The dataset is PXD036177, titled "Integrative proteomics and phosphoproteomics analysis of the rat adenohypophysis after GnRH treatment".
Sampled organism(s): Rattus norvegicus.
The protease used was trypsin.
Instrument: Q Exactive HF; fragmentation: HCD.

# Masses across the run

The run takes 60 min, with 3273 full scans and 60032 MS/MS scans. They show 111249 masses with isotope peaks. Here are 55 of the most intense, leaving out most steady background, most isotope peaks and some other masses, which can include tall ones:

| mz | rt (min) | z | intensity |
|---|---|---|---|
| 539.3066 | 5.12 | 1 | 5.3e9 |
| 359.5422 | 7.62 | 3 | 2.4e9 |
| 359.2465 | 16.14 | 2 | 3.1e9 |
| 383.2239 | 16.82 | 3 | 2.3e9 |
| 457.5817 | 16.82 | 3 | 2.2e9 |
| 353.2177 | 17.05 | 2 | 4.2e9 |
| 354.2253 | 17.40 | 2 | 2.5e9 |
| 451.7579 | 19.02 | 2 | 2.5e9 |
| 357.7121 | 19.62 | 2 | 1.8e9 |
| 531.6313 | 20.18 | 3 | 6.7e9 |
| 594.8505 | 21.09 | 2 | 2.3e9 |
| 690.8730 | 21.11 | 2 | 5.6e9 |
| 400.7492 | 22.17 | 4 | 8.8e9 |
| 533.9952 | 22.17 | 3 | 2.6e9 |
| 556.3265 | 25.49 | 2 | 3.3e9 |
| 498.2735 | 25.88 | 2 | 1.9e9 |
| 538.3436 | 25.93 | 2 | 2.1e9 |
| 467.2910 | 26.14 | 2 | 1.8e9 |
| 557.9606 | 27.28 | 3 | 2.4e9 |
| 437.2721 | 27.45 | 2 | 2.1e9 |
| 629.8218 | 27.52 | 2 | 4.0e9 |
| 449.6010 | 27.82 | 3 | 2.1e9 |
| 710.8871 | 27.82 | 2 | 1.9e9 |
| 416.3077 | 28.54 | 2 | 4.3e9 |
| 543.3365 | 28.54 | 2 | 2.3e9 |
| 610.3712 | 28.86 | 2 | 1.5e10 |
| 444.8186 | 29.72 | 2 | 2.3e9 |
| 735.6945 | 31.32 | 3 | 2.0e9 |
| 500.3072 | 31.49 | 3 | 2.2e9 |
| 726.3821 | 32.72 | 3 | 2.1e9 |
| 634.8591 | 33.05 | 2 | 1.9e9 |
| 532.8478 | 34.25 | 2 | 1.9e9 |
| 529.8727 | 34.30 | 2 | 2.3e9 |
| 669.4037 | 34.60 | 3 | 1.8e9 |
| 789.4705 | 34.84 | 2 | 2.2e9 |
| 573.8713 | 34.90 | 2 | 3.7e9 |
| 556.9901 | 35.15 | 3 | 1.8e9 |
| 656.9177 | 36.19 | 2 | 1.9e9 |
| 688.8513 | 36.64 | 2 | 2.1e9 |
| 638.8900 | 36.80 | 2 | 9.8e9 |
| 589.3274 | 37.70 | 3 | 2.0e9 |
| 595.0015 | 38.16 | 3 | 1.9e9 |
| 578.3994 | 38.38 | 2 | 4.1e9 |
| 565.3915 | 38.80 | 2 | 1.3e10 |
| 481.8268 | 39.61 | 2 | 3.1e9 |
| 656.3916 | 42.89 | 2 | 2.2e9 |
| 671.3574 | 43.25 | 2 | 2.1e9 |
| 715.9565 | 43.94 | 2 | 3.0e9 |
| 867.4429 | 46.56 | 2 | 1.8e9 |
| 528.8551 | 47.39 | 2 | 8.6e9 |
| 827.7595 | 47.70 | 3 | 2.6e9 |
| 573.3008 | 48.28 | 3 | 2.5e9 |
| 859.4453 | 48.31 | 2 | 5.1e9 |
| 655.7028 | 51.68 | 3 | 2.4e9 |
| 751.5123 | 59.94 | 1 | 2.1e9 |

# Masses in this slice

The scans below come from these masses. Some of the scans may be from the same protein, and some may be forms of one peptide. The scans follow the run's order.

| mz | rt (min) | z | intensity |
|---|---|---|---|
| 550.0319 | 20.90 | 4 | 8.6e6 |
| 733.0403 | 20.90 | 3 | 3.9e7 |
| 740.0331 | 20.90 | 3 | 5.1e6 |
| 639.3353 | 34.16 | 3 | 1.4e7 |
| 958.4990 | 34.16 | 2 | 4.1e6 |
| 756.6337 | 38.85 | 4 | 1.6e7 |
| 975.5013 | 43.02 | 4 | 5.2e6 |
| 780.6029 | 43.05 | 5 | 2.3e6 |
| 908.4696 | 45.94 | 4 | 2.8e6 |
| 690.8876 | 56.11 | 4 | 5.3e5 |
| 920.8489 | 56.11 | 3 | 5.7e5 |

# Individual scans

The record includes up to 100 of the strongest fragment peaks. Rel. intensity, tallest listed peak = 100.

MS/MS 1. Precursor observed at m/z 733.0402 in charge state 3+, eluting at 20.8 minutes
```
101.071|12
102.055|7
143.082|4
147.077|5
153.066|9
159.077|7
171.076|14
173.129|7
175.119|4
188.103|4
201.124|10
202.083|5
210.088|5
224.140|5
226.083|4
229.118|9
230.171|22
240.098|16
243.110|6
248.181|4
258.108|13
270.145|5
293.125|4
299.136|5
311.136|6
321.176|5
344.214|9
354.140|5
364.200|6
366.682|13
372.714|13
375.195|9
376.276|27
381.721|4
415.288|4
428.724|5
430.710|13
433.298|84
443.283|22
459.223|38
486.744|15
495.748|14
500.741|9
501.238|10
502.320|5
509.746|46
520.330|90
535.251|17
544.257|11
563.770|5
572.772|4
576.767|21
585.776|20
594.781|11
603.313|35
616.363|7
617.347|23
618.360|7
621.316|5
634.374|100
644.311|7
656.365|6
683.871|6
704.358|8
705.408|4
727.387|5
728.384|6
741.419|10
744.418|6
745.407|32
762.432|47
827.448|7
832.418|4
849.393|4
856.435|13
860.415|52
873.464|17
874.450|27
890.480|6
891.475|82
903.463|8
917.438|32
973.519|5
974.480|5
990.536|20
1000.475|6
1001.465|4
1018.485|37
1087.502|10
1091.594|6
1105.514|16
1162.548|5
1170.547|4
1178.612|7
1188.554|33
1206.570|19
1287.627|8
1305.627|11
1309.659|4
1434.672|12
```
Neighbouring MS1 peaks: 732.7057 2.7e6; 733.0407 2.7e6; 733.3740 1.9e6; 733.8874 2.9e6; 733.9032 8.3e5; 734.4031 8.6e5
Annotated peaks: [(376.28, "y1 +K(tmt)"), (433.30, "y2 +G"), (520.33, "y3 +S"), (634.37, "y4 +N"), (762.43, "y5 +Q"), (381.72, "y5^2"), (891.48, "y6 +E"), (990.54, "y7 +V"), (1091.59, "y8 +T"), (344.21, "b1 +(tmt)-N"), (443.28, "b2 +V"), (603.31, "b3 +C(cam)"), (860.42, "b5 +EQ"), (917.44, "b6 +G"), (1018.49, "b7 +T"), (1105.51, "b8 +S"), (1206.57, "b9 +T"), (1305.63, "b10 +V"), (1434.67, "b11 +E"), (502.32, "y3-18"), (616.36, "y4-18"), (617.35, "y4-17"), (744.42, "y5-18"), (745.41, "y5-17"), (372.71, "y5-18^2"), (873.46, "y6-18"), (874.45, "y6-17"), (973.52, "y7-17"), (1000.48, "b7-18"), (1001.47, "b7-17"), (1087.50, "b8-18"), (1188.55, "b9-18"), (1287.63, "b10-18"), (415.29, "a2"), (832.42, "a5"), (159.08, "int(GT)"), (173.13, "int(TV-28)"), (201.12, "int(TV)"), (202.08, "int(NS)"), (229.12, "int(VE)"), (240.10, "int(EQ-18)"), (243.11, "int(QN)"), (258.11, "int(EQ)"), (101.07, "imm(Q)"), (102.06, "imm(E)"), (230.17, "whole tag")]
Sequence: (tmt)-NVC(cam)EQGTSTVEQNSGK(tmt) via the M+1 peak (0.99)
Source protein: TP53-binding protein 1 (Tp53bp1, F1M842)

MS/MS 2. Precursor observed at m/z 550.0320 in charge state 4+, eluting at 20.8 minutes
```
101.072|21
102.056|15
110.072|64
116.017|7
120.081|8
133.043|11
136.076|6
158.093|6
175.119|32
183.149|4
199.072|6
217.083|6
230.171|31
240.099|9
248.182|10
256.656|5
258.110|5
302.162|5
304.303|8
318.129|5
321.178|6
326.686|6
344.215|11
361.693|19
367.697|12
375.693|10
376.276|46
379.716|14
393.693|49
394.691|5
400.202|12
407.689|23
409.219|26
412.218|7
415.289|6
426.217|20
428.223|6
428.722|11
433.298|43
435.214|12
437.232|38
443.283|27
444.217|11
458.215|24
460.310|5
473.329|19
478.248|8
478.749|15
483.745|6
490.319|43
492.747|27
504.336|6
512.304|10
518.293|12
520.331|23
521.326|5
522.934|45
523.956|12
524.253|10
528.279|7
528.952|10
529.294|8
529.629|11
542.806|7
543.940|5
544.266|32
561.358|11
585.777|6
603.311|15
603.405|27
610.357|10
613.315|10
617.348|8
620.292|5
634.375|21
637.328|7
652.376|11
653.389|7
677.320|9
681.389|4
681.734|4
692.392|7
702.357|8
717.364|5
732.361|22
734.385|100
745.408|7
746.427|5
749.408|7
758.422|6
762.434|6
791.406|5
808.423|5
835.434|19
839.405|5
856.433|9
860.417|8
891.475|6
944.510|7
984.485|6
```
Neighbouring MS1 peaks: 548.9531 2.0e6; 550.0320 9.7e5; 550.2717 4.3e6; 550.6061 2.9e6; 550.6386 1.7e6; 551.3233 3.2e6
Annotated peaks: [(376.28, "y1 +K(tmt)"), (433.30, "y2 +G"), (520.33, "y3 +S"), (634.38, "y4 +N"), (762.43, "y5 +Q"), (891.48, "y6 +E"), (344.22, "b1 +(tmt)-N"), (443.28, "b2 +V"), (603.31, "b3 +C(cam)"), (732.36, "b4 +E"), (860.42, "b5 +Q"), (617.35, "y4-17"), (745.41, "y5-17"), (437.23, "y6-18^2"), (415.29, "a2"), (101.07, "imm(Q)"), (102.06, "imm(E)"), (133.04, "imm(C(cam))"), (230.17, "whole tag")]
Sequence: (tmt)-NVC(cam)EQGTSTVEQNSGK(tmt) via the M+1 peak (0.99)
Source protein: TP53-binding protein 1 (Tp53bp1, F1M842)

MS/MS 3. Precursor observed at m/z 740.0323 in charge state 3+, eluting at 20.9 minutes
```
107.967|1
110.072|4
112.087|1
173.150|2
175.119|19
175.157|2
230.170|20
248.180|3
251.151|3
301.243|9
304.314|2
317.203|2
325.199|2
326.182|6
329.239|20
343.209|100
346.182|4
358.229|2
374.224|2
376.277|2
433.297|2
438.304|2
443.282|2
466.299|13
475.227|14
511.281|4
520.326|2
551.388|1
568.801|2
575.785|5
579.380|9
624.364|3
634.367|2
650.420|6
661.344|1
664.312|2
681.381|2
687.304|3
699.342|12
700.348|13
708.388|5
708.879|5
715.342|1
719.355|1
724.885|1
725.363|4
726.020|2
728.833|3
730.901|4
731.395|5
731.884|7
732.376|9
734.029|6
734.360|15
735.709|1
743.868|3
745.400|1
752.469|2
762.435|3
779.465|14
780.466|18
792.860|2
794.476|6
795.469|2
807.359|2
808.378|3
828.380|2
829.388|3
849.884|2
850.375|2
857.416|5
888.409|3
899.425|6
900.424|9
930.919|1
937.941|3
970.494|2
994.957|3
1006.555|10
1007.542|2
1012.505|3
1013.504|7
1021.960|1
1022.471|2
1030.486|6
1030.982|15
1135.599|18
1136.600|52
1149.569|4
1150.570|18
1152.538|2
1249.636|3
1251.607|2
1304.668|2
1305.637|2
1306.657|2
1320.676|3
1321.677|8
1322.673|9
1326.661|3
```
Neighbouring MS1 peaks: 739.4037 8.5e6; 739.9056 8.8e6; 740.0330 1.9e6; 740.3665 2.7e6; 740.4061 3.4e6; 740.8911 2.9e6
Annotated peaks: [(376.28, "y1 +K(tmt)"), (433.30, "y2 +G"), (520.33, "y3 +S"), (634.37, "y4 +N"), (762.44, "y5 +Q"), (1012.51, "y7 +VE(na)"), (743.87, "y12^2"), (808.38, "y13^2 +E"), (888.41, "y14^2 +C(cam)"), (937.94, "y15^2 +V"), (443.28, "b2 +(tmt)-NV"), (1305.64, "b10"), (745.40, "y5-17"), (715.34, "b4-17"), (899.43, "b6-18"), (900.42, "b6-17"), (734.03, "precursor-18^3"), (734.36, "precursor-17^3"), (230.17, "whole tag")]
Sequence: (tmt)-NVC(cam)EQGTSTVEQNSGK(tmt), carrying a sodium ion in place of a proton (+21.982 Da) at an undetermined site (0.40); alternatively other (0.60)
Source protein: TP53-binding protein 1 (Tp53bp1, F1M842), if the peptide is right

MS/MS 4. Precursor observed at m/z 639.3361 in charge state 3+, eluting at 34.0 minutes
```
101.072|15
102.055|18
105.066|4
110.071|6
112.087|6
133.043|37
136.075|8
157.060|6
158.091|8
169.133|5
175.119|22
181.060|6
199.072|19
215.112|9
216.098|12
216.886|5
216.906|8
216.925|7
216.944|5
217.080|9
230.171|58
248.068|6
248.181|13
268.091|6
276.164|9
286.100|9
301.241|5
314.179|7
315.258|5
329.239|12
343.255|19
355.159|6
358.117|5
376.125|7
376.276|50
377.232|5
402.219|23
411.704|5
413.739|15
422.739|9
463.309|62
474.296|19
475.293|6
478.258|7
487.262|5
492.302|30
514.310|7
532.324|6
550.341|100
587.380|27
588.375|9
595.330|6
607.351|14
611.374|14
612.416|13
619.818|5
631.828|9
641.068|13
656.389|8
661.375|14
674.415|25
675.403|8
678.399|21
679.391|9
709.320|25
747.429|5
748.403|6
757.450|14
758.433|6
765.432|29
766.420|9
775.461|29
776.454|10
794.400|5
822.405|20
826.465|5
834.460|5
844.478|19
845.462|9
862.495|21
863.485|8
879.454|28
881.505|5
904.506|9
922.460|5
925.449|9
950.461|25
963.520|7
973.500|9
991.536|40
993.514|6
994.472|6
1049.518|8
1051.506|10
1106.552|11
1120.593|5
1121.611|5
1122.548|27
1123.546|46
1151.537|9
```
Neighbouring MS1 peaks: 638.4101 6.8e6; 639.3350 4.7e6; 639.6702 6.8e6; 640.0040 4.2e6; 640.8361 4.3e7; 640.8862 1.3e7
Annotated peaks: [(376.28, "y1 +K(tmt)"), (463.31, "y2 +S"), (550.34, "y3 +S"), (678.40, "y4 +Q"), (765.43, "y5 +S"), (343.26, "b1 +(tmt)-L"), (474.30, "b2 +M"), (587.38, "b3 +L"), (674.42, "b4 +S"), (775.46, "b5 +T"), (862.50, "b6 +S"), (991.54, "b7 +E"), (661.38, "y4-17"), (747.43, "y5-18"), (748.40, "y5-17"), (757.45, "b5-18"), (844.48, "b6-18"), (315.26, "a1"), (216.10, "int(SQ)"), (248.07, "int(C(cam)S)"), (101.07, "imm(Q)"), (102.06, "imm(E)"), (133.04, "imm(C(cam))"), (230.17, "whole tag")]
Sequence: (tmt)-LMLSTSEC(cam)SQSSK(tmt) (0.99)
Source protein: TP53-binding protein 1 (Tp53bp1, F1M842)

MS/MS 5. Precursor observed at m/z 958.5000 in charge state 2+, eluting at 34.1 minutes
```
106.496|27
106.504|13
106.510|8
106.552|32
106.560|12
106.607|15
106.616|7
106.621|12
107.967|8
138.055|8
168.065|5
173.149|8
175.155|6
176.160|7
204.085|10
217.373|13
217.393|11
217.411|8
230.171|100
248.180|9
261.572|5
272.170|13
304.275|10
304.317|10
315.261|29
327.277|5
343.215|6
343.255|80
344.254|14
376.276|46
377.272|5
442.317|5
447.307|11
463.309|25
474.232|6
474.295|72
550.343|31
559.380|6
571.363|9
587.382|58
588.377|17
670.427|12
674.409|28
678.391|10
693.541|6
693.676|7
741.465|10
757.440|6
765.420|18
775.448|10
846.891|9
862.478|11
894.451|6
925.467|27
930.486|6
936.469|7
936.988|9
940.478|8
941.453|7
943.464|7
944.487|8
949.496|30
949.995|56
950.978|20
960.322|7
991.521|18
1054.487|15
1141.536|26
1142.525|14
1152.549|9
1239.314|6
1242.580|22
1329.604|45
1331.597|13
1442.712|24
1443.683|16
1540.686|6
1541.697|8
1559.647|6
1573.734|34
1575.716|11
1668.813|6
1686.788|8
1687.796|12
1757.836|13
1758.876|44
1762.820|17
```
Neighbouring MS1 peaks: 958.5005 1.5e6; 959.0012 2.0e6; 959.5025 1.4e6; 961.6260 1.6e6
Same neutral mass as scan 4, in a different charge state and at about the same time. The peaks in common include scan 4's b5, b6, b7, y1, y2, y3, y4 and y5.
Annotated peaks: [(376.28, "y1 +K(tmt)"), (463.31, "y2 +S"), (550.34, "y3 +S"), (678.39, "y4 +Q"), (765.42, "y5 +S"), (925.47, "y6 +C(cam)"), (1054.49, "y7 +E"), (1141.54, "y8 +S"), (1242.58, "y9 +T"), (1329.60, "y10 +S"), (1442.71, "y11 +L"), (1573.73, "y12 +M"), (343.26, "b1 +(tmt)-L"), (474.30, "b2 +M"), (587.38, "b3 +L"), (674.41, "b4 +S"), (775.45, "b5 +T"), (862.48, "b6 +S"), (991.52, "b7 +E"), (757.44, "b5-18"), (315.26, "a1"), (559.38, "a3"), (949.50, "precursor-18^2"), (950.00, "precursor-17^2"), (230.17, "whole tag")]
Sequence: (tmt)-LMLSTSEC(cam)SQSSK(tmt) (0.99)
Source protein: TP53-binding protein 1 (Tp53bp1, F1M842)

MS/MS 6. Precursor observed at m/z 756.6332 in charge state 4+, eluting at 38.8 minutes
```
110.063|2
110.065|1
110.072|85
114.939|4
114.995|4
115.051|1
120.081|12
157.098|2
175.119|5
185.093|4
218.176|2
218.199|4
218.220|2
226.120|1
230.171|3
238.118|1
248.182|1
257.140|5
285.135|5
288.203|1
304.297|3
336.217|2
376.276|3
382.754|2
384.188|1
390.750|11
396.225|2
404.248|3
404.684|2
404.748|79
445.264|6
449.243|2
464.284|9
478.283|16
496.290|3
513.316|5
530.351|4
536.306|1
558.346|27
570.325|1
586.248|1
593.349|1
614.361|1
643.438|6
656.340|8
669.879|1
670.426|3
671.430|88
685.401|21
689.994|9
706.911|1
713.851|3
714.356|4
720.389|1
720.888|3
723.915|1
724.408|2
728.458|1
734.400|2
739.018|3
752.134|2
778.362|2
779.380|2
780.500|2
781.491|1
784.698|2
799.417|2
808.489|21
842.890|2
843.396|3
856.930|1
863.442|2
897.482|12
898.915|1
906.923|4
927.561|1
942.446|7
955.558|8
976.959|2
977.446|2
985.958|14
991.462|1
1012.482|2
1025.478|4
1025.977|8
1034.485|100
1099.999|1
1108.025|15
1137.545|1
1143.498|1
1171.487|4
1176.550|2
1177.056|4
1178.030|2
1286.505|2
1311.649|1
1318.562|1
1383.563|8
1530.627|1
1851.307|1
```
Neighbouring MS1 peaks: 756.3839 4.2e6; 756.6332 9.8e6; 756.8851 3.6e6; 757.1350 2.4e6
Annotated peaks: [(175.12, "y1 +R"), (288.20, "y2 +L"), (513.32, "y4 +PQ"), (614.36, "y5 +T"), (685.40, "y6 +A"), (897.48, "y8 +PD"), (449.24, "y8^2"), (656.34, "y11^2 +REE"), (713.85, "y12^2 +D"), (842.89, "y14^2 +EE"), (906.92, "y15^2 +Q"), (942.45, "y16^2 +A"), (985.96, "y17^2 +S"), (1034.49, "y18^2 +P"), (689.99, "y18^3"), (1108.03, "y19^2 +F"), (739.02, "y19^3"), (1176.55, "y20^2 +H"), (784.70, "y20^3"), (445.26, "b2 +(tmt)-TN"), (558.35, "b3 +L"), (671.43, "b4 +L"), (808.49, "b5 +H"), (404.75, "b5^2"), (955.56, "b6 +F"), (478.28, "b6^2"), (570.33, "b8^2 +PS"), (669.88, "b10^2 +AQ"), (734.40, "b11^2 +E"), (496.29, "y4-17"), (1137.55, "y10-18"), (976.96, "y17-18^2"), (977.45, "y17-17^2"), (1025.48, "y18-18^2"), (1025.98, "y18-17^2"), (530.35, "a3"), (643.44, "a4"), (780.50, "a5"), (927.56, "a6"), (752.13, "precursor-17^4"), (157.10, "int(PS-28)"), (185.09, "int(PS)"), (226.12, "int(PQ)"), (257.14, "int(HF-28)"), (285.14, "int(HF)"), (384.19, "int(PSAQ)"), (110.07, "imm(H)"), (120.08, "imm(F)"), (230.17, "whole tag"), (714.36, "y12^2 13C"), (843.40, "y14^2 13C"), (1177.06, "y20^2 13C")]
Sequence: (tmt)-TNLLHFPSAQEEDREEPDATPQLR via the M+1 peak (0.99)
Source protein: TP53-binding protein 1 (Tp53bp1, F1M842)

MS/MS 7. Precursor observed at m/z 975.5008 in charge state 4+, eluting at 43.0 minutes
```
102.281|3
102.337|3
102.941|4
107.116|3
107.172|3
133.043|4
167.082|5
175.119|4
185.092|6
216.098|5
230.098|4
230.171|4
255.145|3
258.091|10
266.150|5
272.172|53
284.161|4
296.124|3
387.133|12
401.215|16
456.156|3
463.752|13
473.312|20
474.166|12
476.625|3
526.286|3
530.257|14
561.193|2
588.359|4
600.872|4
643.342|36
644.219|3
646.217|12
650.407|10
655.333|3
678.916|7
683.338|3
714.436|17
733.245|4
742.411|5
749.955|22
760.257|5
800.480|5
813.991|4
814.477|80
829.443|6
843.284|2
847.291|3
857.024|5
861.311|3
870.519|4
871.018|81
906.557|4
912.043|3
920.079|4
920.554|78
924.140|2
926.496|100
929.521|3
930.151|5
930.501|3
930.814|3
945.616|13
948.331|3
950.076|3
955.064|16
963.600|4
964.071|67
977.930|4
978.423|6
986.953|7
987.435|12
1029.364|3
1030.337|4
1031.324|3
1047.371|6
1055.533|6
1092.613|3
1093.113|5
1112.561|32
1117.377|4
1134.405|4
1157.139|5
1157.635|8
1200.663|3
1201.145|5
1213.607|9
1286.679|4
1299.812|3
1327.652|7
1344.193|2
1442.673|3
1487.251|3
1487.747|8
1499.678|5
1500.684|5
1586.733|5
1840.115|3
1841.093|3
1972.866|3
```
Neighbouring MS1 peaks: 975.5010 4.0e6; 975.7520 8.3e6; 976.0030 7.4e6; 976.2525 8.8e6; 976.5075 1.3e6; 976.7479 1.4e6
Annotated peaks: [(175.12, "y1 +R"), (272.17, "y2 +P"), (401.22, "y3 +E"), (530.26, "y4 +E"), (643.34, "y5 +L"), (742.41, "y6 +V"), (829.44, "y7 +S"), (926.50, "y8 +P"), (463.75, "y8^2"), (1055.53, "y9 +E"), (1112.56, "y10 +G"), (1213.61, "y11 +T"), (1327.65, "y12 +N"), (1442.67, "y13 +D"), (1586.73, "y15 +SG"), (1972.87, "y18 +PC(cam)E"), (588.36, "b4"), (945.62, "b5 +K(tmt)"), (473.31, "b5^2"), (600.87, "b8^2 +PGT"), (1299.81, "b9 +V"), (650.41, "b9^2"), (678.92, "b10^2 +G"), (714.44, "b11^2 +A"), (749.96, "b12^2 +A"), (814.48, "b13^2 +E"), (871.02, "b14^2 +L"), (920.55, "b15^2 +V"), (964.07, "b16^2 +S"), (1092.61, "b18^2 +PC(cam)"), (1157.14, "b19^2 +E"), (1286.68, "b22^2 +SGD"), (1487.25, "b26^2"), (255.15, "y2-17"), (977.93, "y18-18^2"), (978.42, "y18-17^2"), (912.04, "b15-17^2"), (955.06, "b16-18^2"), (167.08, "int(SP-18)"), (185.09, "int(SP)"), (216.10, "int(NT)"), (230.10, "int(PC(cam)-28)"), (258.09, "int(PC(cam))"), (266.15, "int(VSP-18)"), (284.16, "int(VSP)"), (387.13, "int(PC(cam)E)"), (474.17, "int(SPC(cam)E)"), (526.29, "int(PSVLE)"), (646.22, "int(PC(cam)ESGD)"), (655.33, "int(PSVLEE)"), (133.04, "imm(C(cam))"), (230.17, "whole tag"), (1093.11, "b18^2 13C"), (1157.64, "b19^2 13C"), (1487.75, "b26^2 13C")]
Sequence: (tmt)-SATVK(tmt)PGTVGAAELVSPC(cam)ESGDNTGEPSVLEEPR (0.99)
Source protein: TP53-binding protein 1 (Tp53bp1, F1M842)

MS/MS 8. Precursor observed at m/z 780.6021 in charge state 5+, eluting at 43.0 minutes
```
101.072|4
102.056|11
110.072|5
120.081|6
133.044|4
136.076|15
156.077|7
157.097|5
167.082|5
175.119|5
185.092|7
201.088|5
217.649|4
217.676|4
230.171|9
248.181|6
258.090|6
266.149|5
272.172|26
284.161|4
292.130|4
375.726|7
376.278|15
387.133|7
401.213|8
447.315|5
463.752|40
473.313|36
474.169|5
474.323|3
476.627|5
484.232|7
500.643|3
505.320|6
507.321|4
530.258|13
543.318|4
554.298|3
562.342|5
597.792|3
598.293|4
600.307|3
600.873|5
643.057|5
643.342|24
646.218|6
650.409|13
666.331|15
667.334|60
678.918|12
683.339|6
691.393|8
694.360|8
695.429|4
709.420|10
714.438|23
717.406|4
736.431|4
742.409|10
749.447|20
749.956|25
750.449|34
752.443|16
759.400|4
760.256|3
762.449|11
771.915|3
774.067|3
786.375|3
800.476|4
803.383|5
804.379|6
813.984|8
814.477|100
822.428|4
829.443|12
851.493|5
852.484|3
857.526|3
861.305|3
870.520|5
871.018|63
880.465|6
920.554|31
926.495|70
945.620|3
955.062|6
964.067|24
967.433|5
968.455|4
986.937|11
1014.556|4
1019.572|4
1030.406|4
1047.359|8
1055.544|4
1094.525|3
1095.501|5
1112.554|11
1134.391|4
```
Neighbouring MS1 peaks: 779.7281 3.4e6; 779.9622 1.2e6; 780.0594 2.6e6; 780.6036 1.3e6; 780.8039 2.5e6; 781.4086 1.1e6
The same neutral mass as scan 7, at another charge and at about the same time. The peaks in common include scan 7's y4, y5, y6, y7, y8, y8^2, y9 and y10.
Annotated peaks: [(175.12, "y1 +R"), (272.17, "y2 +P"), (401.21, "y3 +E"), (530.26, "y4 +E"), (643.34, "y5 +L"), (742.41, "y6 +V"), (829.44, "y7 +S"), (926.50, "y8 +P"), (463.75, "y8^2"), (1055.54, "y9 +E"), (1112.55, "y10 +G"), (986.94, "y18^2"), (945.62, "b5"), (473.31, "b5^2"), (600.87, "b8^2 +PGT"), (650.41, "b9^2 +V"), (678.92, "b10^2 +G"), (714.44, "b11^2 +A"), (749.96, "b12^2 +A"), (814.48, "b13^2 +E"), (871.02, "b14^2 +L"), (920.55, "b15^2 +V"), (964.07, "b16^2 +S"), (955.06, "b16-18^2"), (157.10, "int(VG)"), (167.08, "int(SP-18)"), (185.09, "int(SP)"), (201.09, "int(AE)"), (258.09, "int(PC(cam))"), (266.15, "int(VSP-18)"), (284.16, "int(VSP)"), (387.13, "int(PC(cam)E)"), (474.17, "int(SPC(cam)E)"), (646.22, "int(PC(cam)ESGD)"), (102.06, "imm(E)"), (133.04, "imm(C(cam))"), (230.17, "whole tag")]
Sequence: (tmt)-SATVK(tmt)PGTVGAAELVSPC(cam)ESGDNTGEPSVLEEPR (0.99)
Source protein: TP53-binding protein 1 (Tp53bp1, F1M842)

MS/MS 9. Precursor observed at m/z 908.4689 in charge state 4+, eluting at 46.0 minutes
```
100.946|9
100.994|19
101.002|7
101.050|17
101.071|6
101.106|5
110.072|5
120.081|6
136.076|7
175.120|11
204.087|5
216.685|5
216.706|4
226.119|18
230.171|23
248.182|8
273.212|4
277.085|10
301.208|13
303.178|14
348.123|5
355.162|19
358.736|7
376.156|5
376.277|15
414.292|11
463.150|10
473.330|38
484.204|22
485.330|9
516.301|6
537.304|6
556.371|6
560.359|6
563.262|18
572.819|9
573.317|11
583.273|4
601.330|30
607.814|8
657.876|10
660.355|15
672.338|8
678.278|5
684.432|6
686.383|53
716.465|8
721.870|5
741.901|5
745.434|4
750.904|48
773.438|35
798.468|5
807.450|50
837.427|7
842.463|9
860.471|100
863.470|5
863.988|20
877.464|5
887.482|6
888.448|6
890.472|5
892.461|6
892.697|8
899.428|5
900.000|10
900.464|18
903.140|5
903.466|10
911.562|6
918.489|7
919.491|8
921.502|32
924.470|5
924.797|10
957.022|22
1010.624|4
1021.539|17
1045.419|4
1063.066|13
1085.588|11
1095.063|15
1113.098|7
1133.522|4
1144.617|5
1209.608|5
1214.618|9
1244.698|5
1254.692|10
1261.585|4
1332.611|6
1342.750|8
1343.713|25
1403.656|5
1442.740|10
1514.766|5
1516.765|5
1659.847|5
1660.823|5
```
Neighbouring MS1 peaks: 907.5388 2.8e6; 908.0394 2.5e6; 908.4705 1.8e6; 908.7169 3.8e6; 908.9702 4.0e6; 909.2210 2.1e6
Annotated peaks: [(376.28, "y1 +K(tmt)"), (560.36, "y3 +PS"), (716.47, "y4 +R"), (358.74, "y4^2"), (537.30, "y7^2 +NQD"), (1144.62, "y8 +A"), (572.82, "y8^2"), (601.33, "y9^2 +G"), (657.88, "y10^2 +L"), (686.38, "y11^2 +G"), (750.90, "y12^2 +E"), (807.45, "y13^2 +L"), (863.99, "y14^2 +L"), (921.50, "y15^2 +D"), (957.02, "y16^2 +A"), (1021.54, "y17^2 +E"), (1095.06, "y18^2 +M(ox)"), (924.47, "y23^3"), (301.21, "b1 +(tmt)-A"), (516.30, "b3 +SQ"), (573.32, "b4 +G"), (660.36, "b5 +S"), (773.44, "b6 +L"), (860.47, "b7 +S"), (1085.59, "b9 +PQ"), (1214.62, "b10 +E"), (1442.74, "b12 +EV"), (741.90, "y12-18^2"), (1063.07, "y18-64^2"), (842.46, "b7-18"), (273.21, "a1"), (892.46, "precursor-64^4"), (226.12, "int(PQ)"), (277.09, "int(M(ox)E)"), (348.12, "int(M(ox)EA)"), (355.16, "int(PQE)"), (376.16, "int(EVM(ox))"), (463.15, "int(M(ox)EAD)"), (484.20, "int(PQEE)"), (583.27, "int(PQEEV)"), (101.07, "imm(Q)"), (230.17, "whole tag"), (924.80, "y23^3 13C")]
Sequence: (tmt)-ASQGSLSPQEEVM(ox)EADLLEGLGANQDRPSK(tmt) (0.98)
Source protein: TP53-binding protein 1 (Tp53bp1, F1M842)

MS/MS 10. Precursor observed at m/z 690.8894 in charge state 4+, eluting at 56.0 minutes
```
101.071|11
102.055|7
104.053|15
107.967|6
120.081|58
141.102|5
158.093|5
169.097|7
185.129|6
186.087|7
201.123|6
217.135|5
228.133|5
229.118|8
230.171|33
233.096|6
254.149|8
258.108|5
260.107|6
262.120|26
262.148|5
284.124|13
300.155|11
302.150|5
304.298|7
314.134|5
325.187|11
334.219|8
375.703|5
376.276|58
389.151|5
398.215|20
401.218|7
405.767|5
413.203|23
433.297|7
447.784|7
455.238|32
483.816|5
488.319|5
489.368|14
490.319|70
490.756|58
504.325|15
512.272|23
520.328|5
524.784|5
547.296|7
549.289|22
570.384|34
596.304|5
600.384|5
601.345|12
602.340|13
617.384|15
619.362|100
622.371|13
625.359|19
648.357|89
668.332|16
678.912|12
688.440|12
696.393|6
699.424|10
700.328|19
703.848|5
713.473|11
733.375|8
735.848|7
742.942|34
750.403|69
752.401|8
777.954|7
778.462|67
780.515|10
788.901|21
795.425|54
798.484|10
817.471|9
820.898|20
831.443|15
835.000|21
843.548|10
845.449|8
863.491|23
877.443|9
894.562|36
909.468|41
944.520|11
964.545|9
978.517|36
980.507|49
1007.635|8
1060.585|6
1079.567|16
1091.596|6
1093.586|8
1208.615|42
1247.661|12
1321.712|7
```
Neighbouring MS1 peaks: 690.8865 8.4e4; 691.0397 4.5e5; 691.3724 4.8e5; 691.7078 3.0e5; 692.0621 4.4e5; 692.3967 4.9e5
Annotated peaks: [(376.28, "y1 +K(tmt)"), (843.55, "y6"), (699.42, "b5"), (798.48, "b6 +V"), (1060.59, "b8 +FD"), (120.08, "imm(F)"), (230.17, "whole tag")]
Sequence: (tmt)-DIALGVFDVVVTDPSC(cam)PASVLK(tmt) (0.90)
Source protein: TP53-binding protein 1 (Tp53bp1, F1M842)
Probably co-isolated: (tmt)-GFDVFNALDLMENK(tmt) [z=3] - y2 490.32, b3 549.29, y3 619.36, b4 648.36, y4 750.40, b5 795.43, y5 863.49, b6 909.47, y6 978.52, b7 980.51, y7 1091.60, b8 1093.59, b9 1208.62

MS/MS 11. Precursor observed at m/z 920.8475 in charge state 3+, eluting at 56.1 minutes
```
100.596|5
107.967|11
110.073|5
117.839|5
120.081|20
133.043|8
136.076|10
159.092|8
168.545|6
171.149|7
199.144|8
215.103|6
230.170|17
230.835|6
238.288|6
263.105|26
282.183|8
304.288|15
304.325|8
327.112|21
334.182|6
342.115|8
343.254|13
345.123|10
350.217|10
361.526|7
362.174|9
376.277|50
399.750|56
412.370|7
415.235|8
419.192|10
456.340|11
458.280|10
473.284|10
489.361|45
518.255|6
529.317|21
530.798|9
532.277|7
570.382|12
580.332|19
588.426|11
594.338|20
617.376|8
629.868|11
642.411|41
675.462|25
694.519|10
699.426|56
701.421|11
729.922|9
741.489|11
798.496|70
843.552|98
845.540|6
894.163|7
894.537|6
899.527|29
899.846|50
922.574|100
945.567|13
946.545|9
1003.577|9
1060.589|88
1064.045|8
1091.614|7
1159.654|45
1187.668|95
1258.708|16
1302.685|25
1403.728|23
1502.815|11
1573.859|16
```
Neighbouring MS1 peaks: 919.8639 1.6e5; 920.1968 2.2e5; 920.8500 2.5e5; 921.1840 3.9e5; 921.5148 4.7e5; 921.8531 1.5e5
Same neutral mass as scan 10, at another charge and at about the same time. Shared peaks include scan 10's b5, b6, b8, y1 and y6.
Annotated peaks: [(376.28, "y1 +K(tmt)"), (489.36, "y2 +L"), (588.43, "y3 +V"), (675.46, "y4 +S"), (843.55, "y6 +PA"), (1003.58, "y7 +C(cam)"), (1187.67, "y9 +PS"), (594.34, "y9^2"), (1302.69, "y10 +D"), (1403.73, "y11 +T"), (1502.82, "y12 +V"), (458.28, "b2 +(tmt)-DI"), (529.32, "b3 +A"), (642.41, "b4 +L"), (699.43, "b5 +G"), (798.50, "b6 +V"), (945.57, "b7 +F"), (1060.59, "b8 +D"), (1159.65, "b9 +V"), (1258.71, "b10 +V"), (1573.86, "b13 +VTD"), (171.15, "int(VV-28)"), (199.14, "int(VV)"), (215.10, "int(DV)"), (263.11, "int(FD)"), (327.11, "int(PSC(cam)-18)"), (345.12, "int(PSC(cam))"), (362.17, "int(VFD)"), (419.19, "int(GVFD)"), (120.08, "imm(F)"), (133.04, "imm(C(cam))"), (230.17, "whole tag")]
Sequence: (tmt)-DIALGVFDVVVTDPSC(cam)PASVLK(tmt) (0.95)
Source protein: TP53-binding protein 1 (Tp53bp1, F1M842)

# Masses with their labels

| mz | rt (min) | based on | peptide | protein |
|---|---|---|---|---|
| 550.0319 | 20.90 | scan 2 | (tmt)-NVC(cam)EQGTSTVEQNSGK(tmt) via the M+1 peak | Tp53bp1 |
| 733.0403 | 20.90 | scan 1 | (tmt)-NVC(cam)EQGTSTVEQNSGK(tmt) via the M+1 peak | Tp53bp1 |
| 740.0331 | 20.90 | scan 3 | (tmt)-NVC(cam)EQGTSTVEQNSGK(tmt) + a sodium ion in place of a proton (+21.982 Da) (site open) (only a guess) | Tp53bp1, if the peptide is right |
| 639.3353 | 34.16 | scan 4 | (tmt)-LMLSTSEC(cam)SQSSK(tmt) | Tp53bp1 |
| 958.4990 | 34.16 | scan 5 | (tmt)-LMLSTSEC(cam)SQSSK(tmt) | Tp53bp1 |
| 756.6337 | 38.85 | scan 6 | (tmt)-TNLLHFPSAQEEDREEPDATPQLR via the M+1 peak | Tp53bp1 |
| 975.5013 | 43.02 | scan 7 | (tmt)-SATVK(tmt)PGTVGAAELVSPC(cam)ESGDNTGEPSVLEEPR | Tp53bp1 |
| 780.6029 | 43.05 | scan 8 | (tmt)-SATVK(tmt)PGTVGAAELVSPC(cam)ESGDNTGEPSVLEEPR | Tp53bp1 |
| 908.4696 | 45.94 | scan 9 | (tmt)-ASQGSLSPQEEVM(ox)EADLLEGLGANQDRPSK(tmt) | Tp53bp1 |
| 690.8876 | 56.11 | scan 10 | (tmt)-DIALGVFDVVVTDPSC(cam)PASVLK(tmt) | Tp53bp1 |
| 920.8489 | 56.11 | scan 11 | (tmt)-DIALGVFDVVVTDPSC(cam)PASVLK(tmt) | Tp53bp1 |

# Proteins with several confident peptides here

- Scans 1, 2, 4, 5, 6, 7, 8, 9, 10 and 11: 6 peptides of TP53-binding protein 1 (Tp53bp1, F1M842). These scans cover residues 517-529, 1059-1082, 1112-1141, 1176-1191, 1686-1719 and 1911-1932 of its 1972 residues. Scan 3 may belong here too.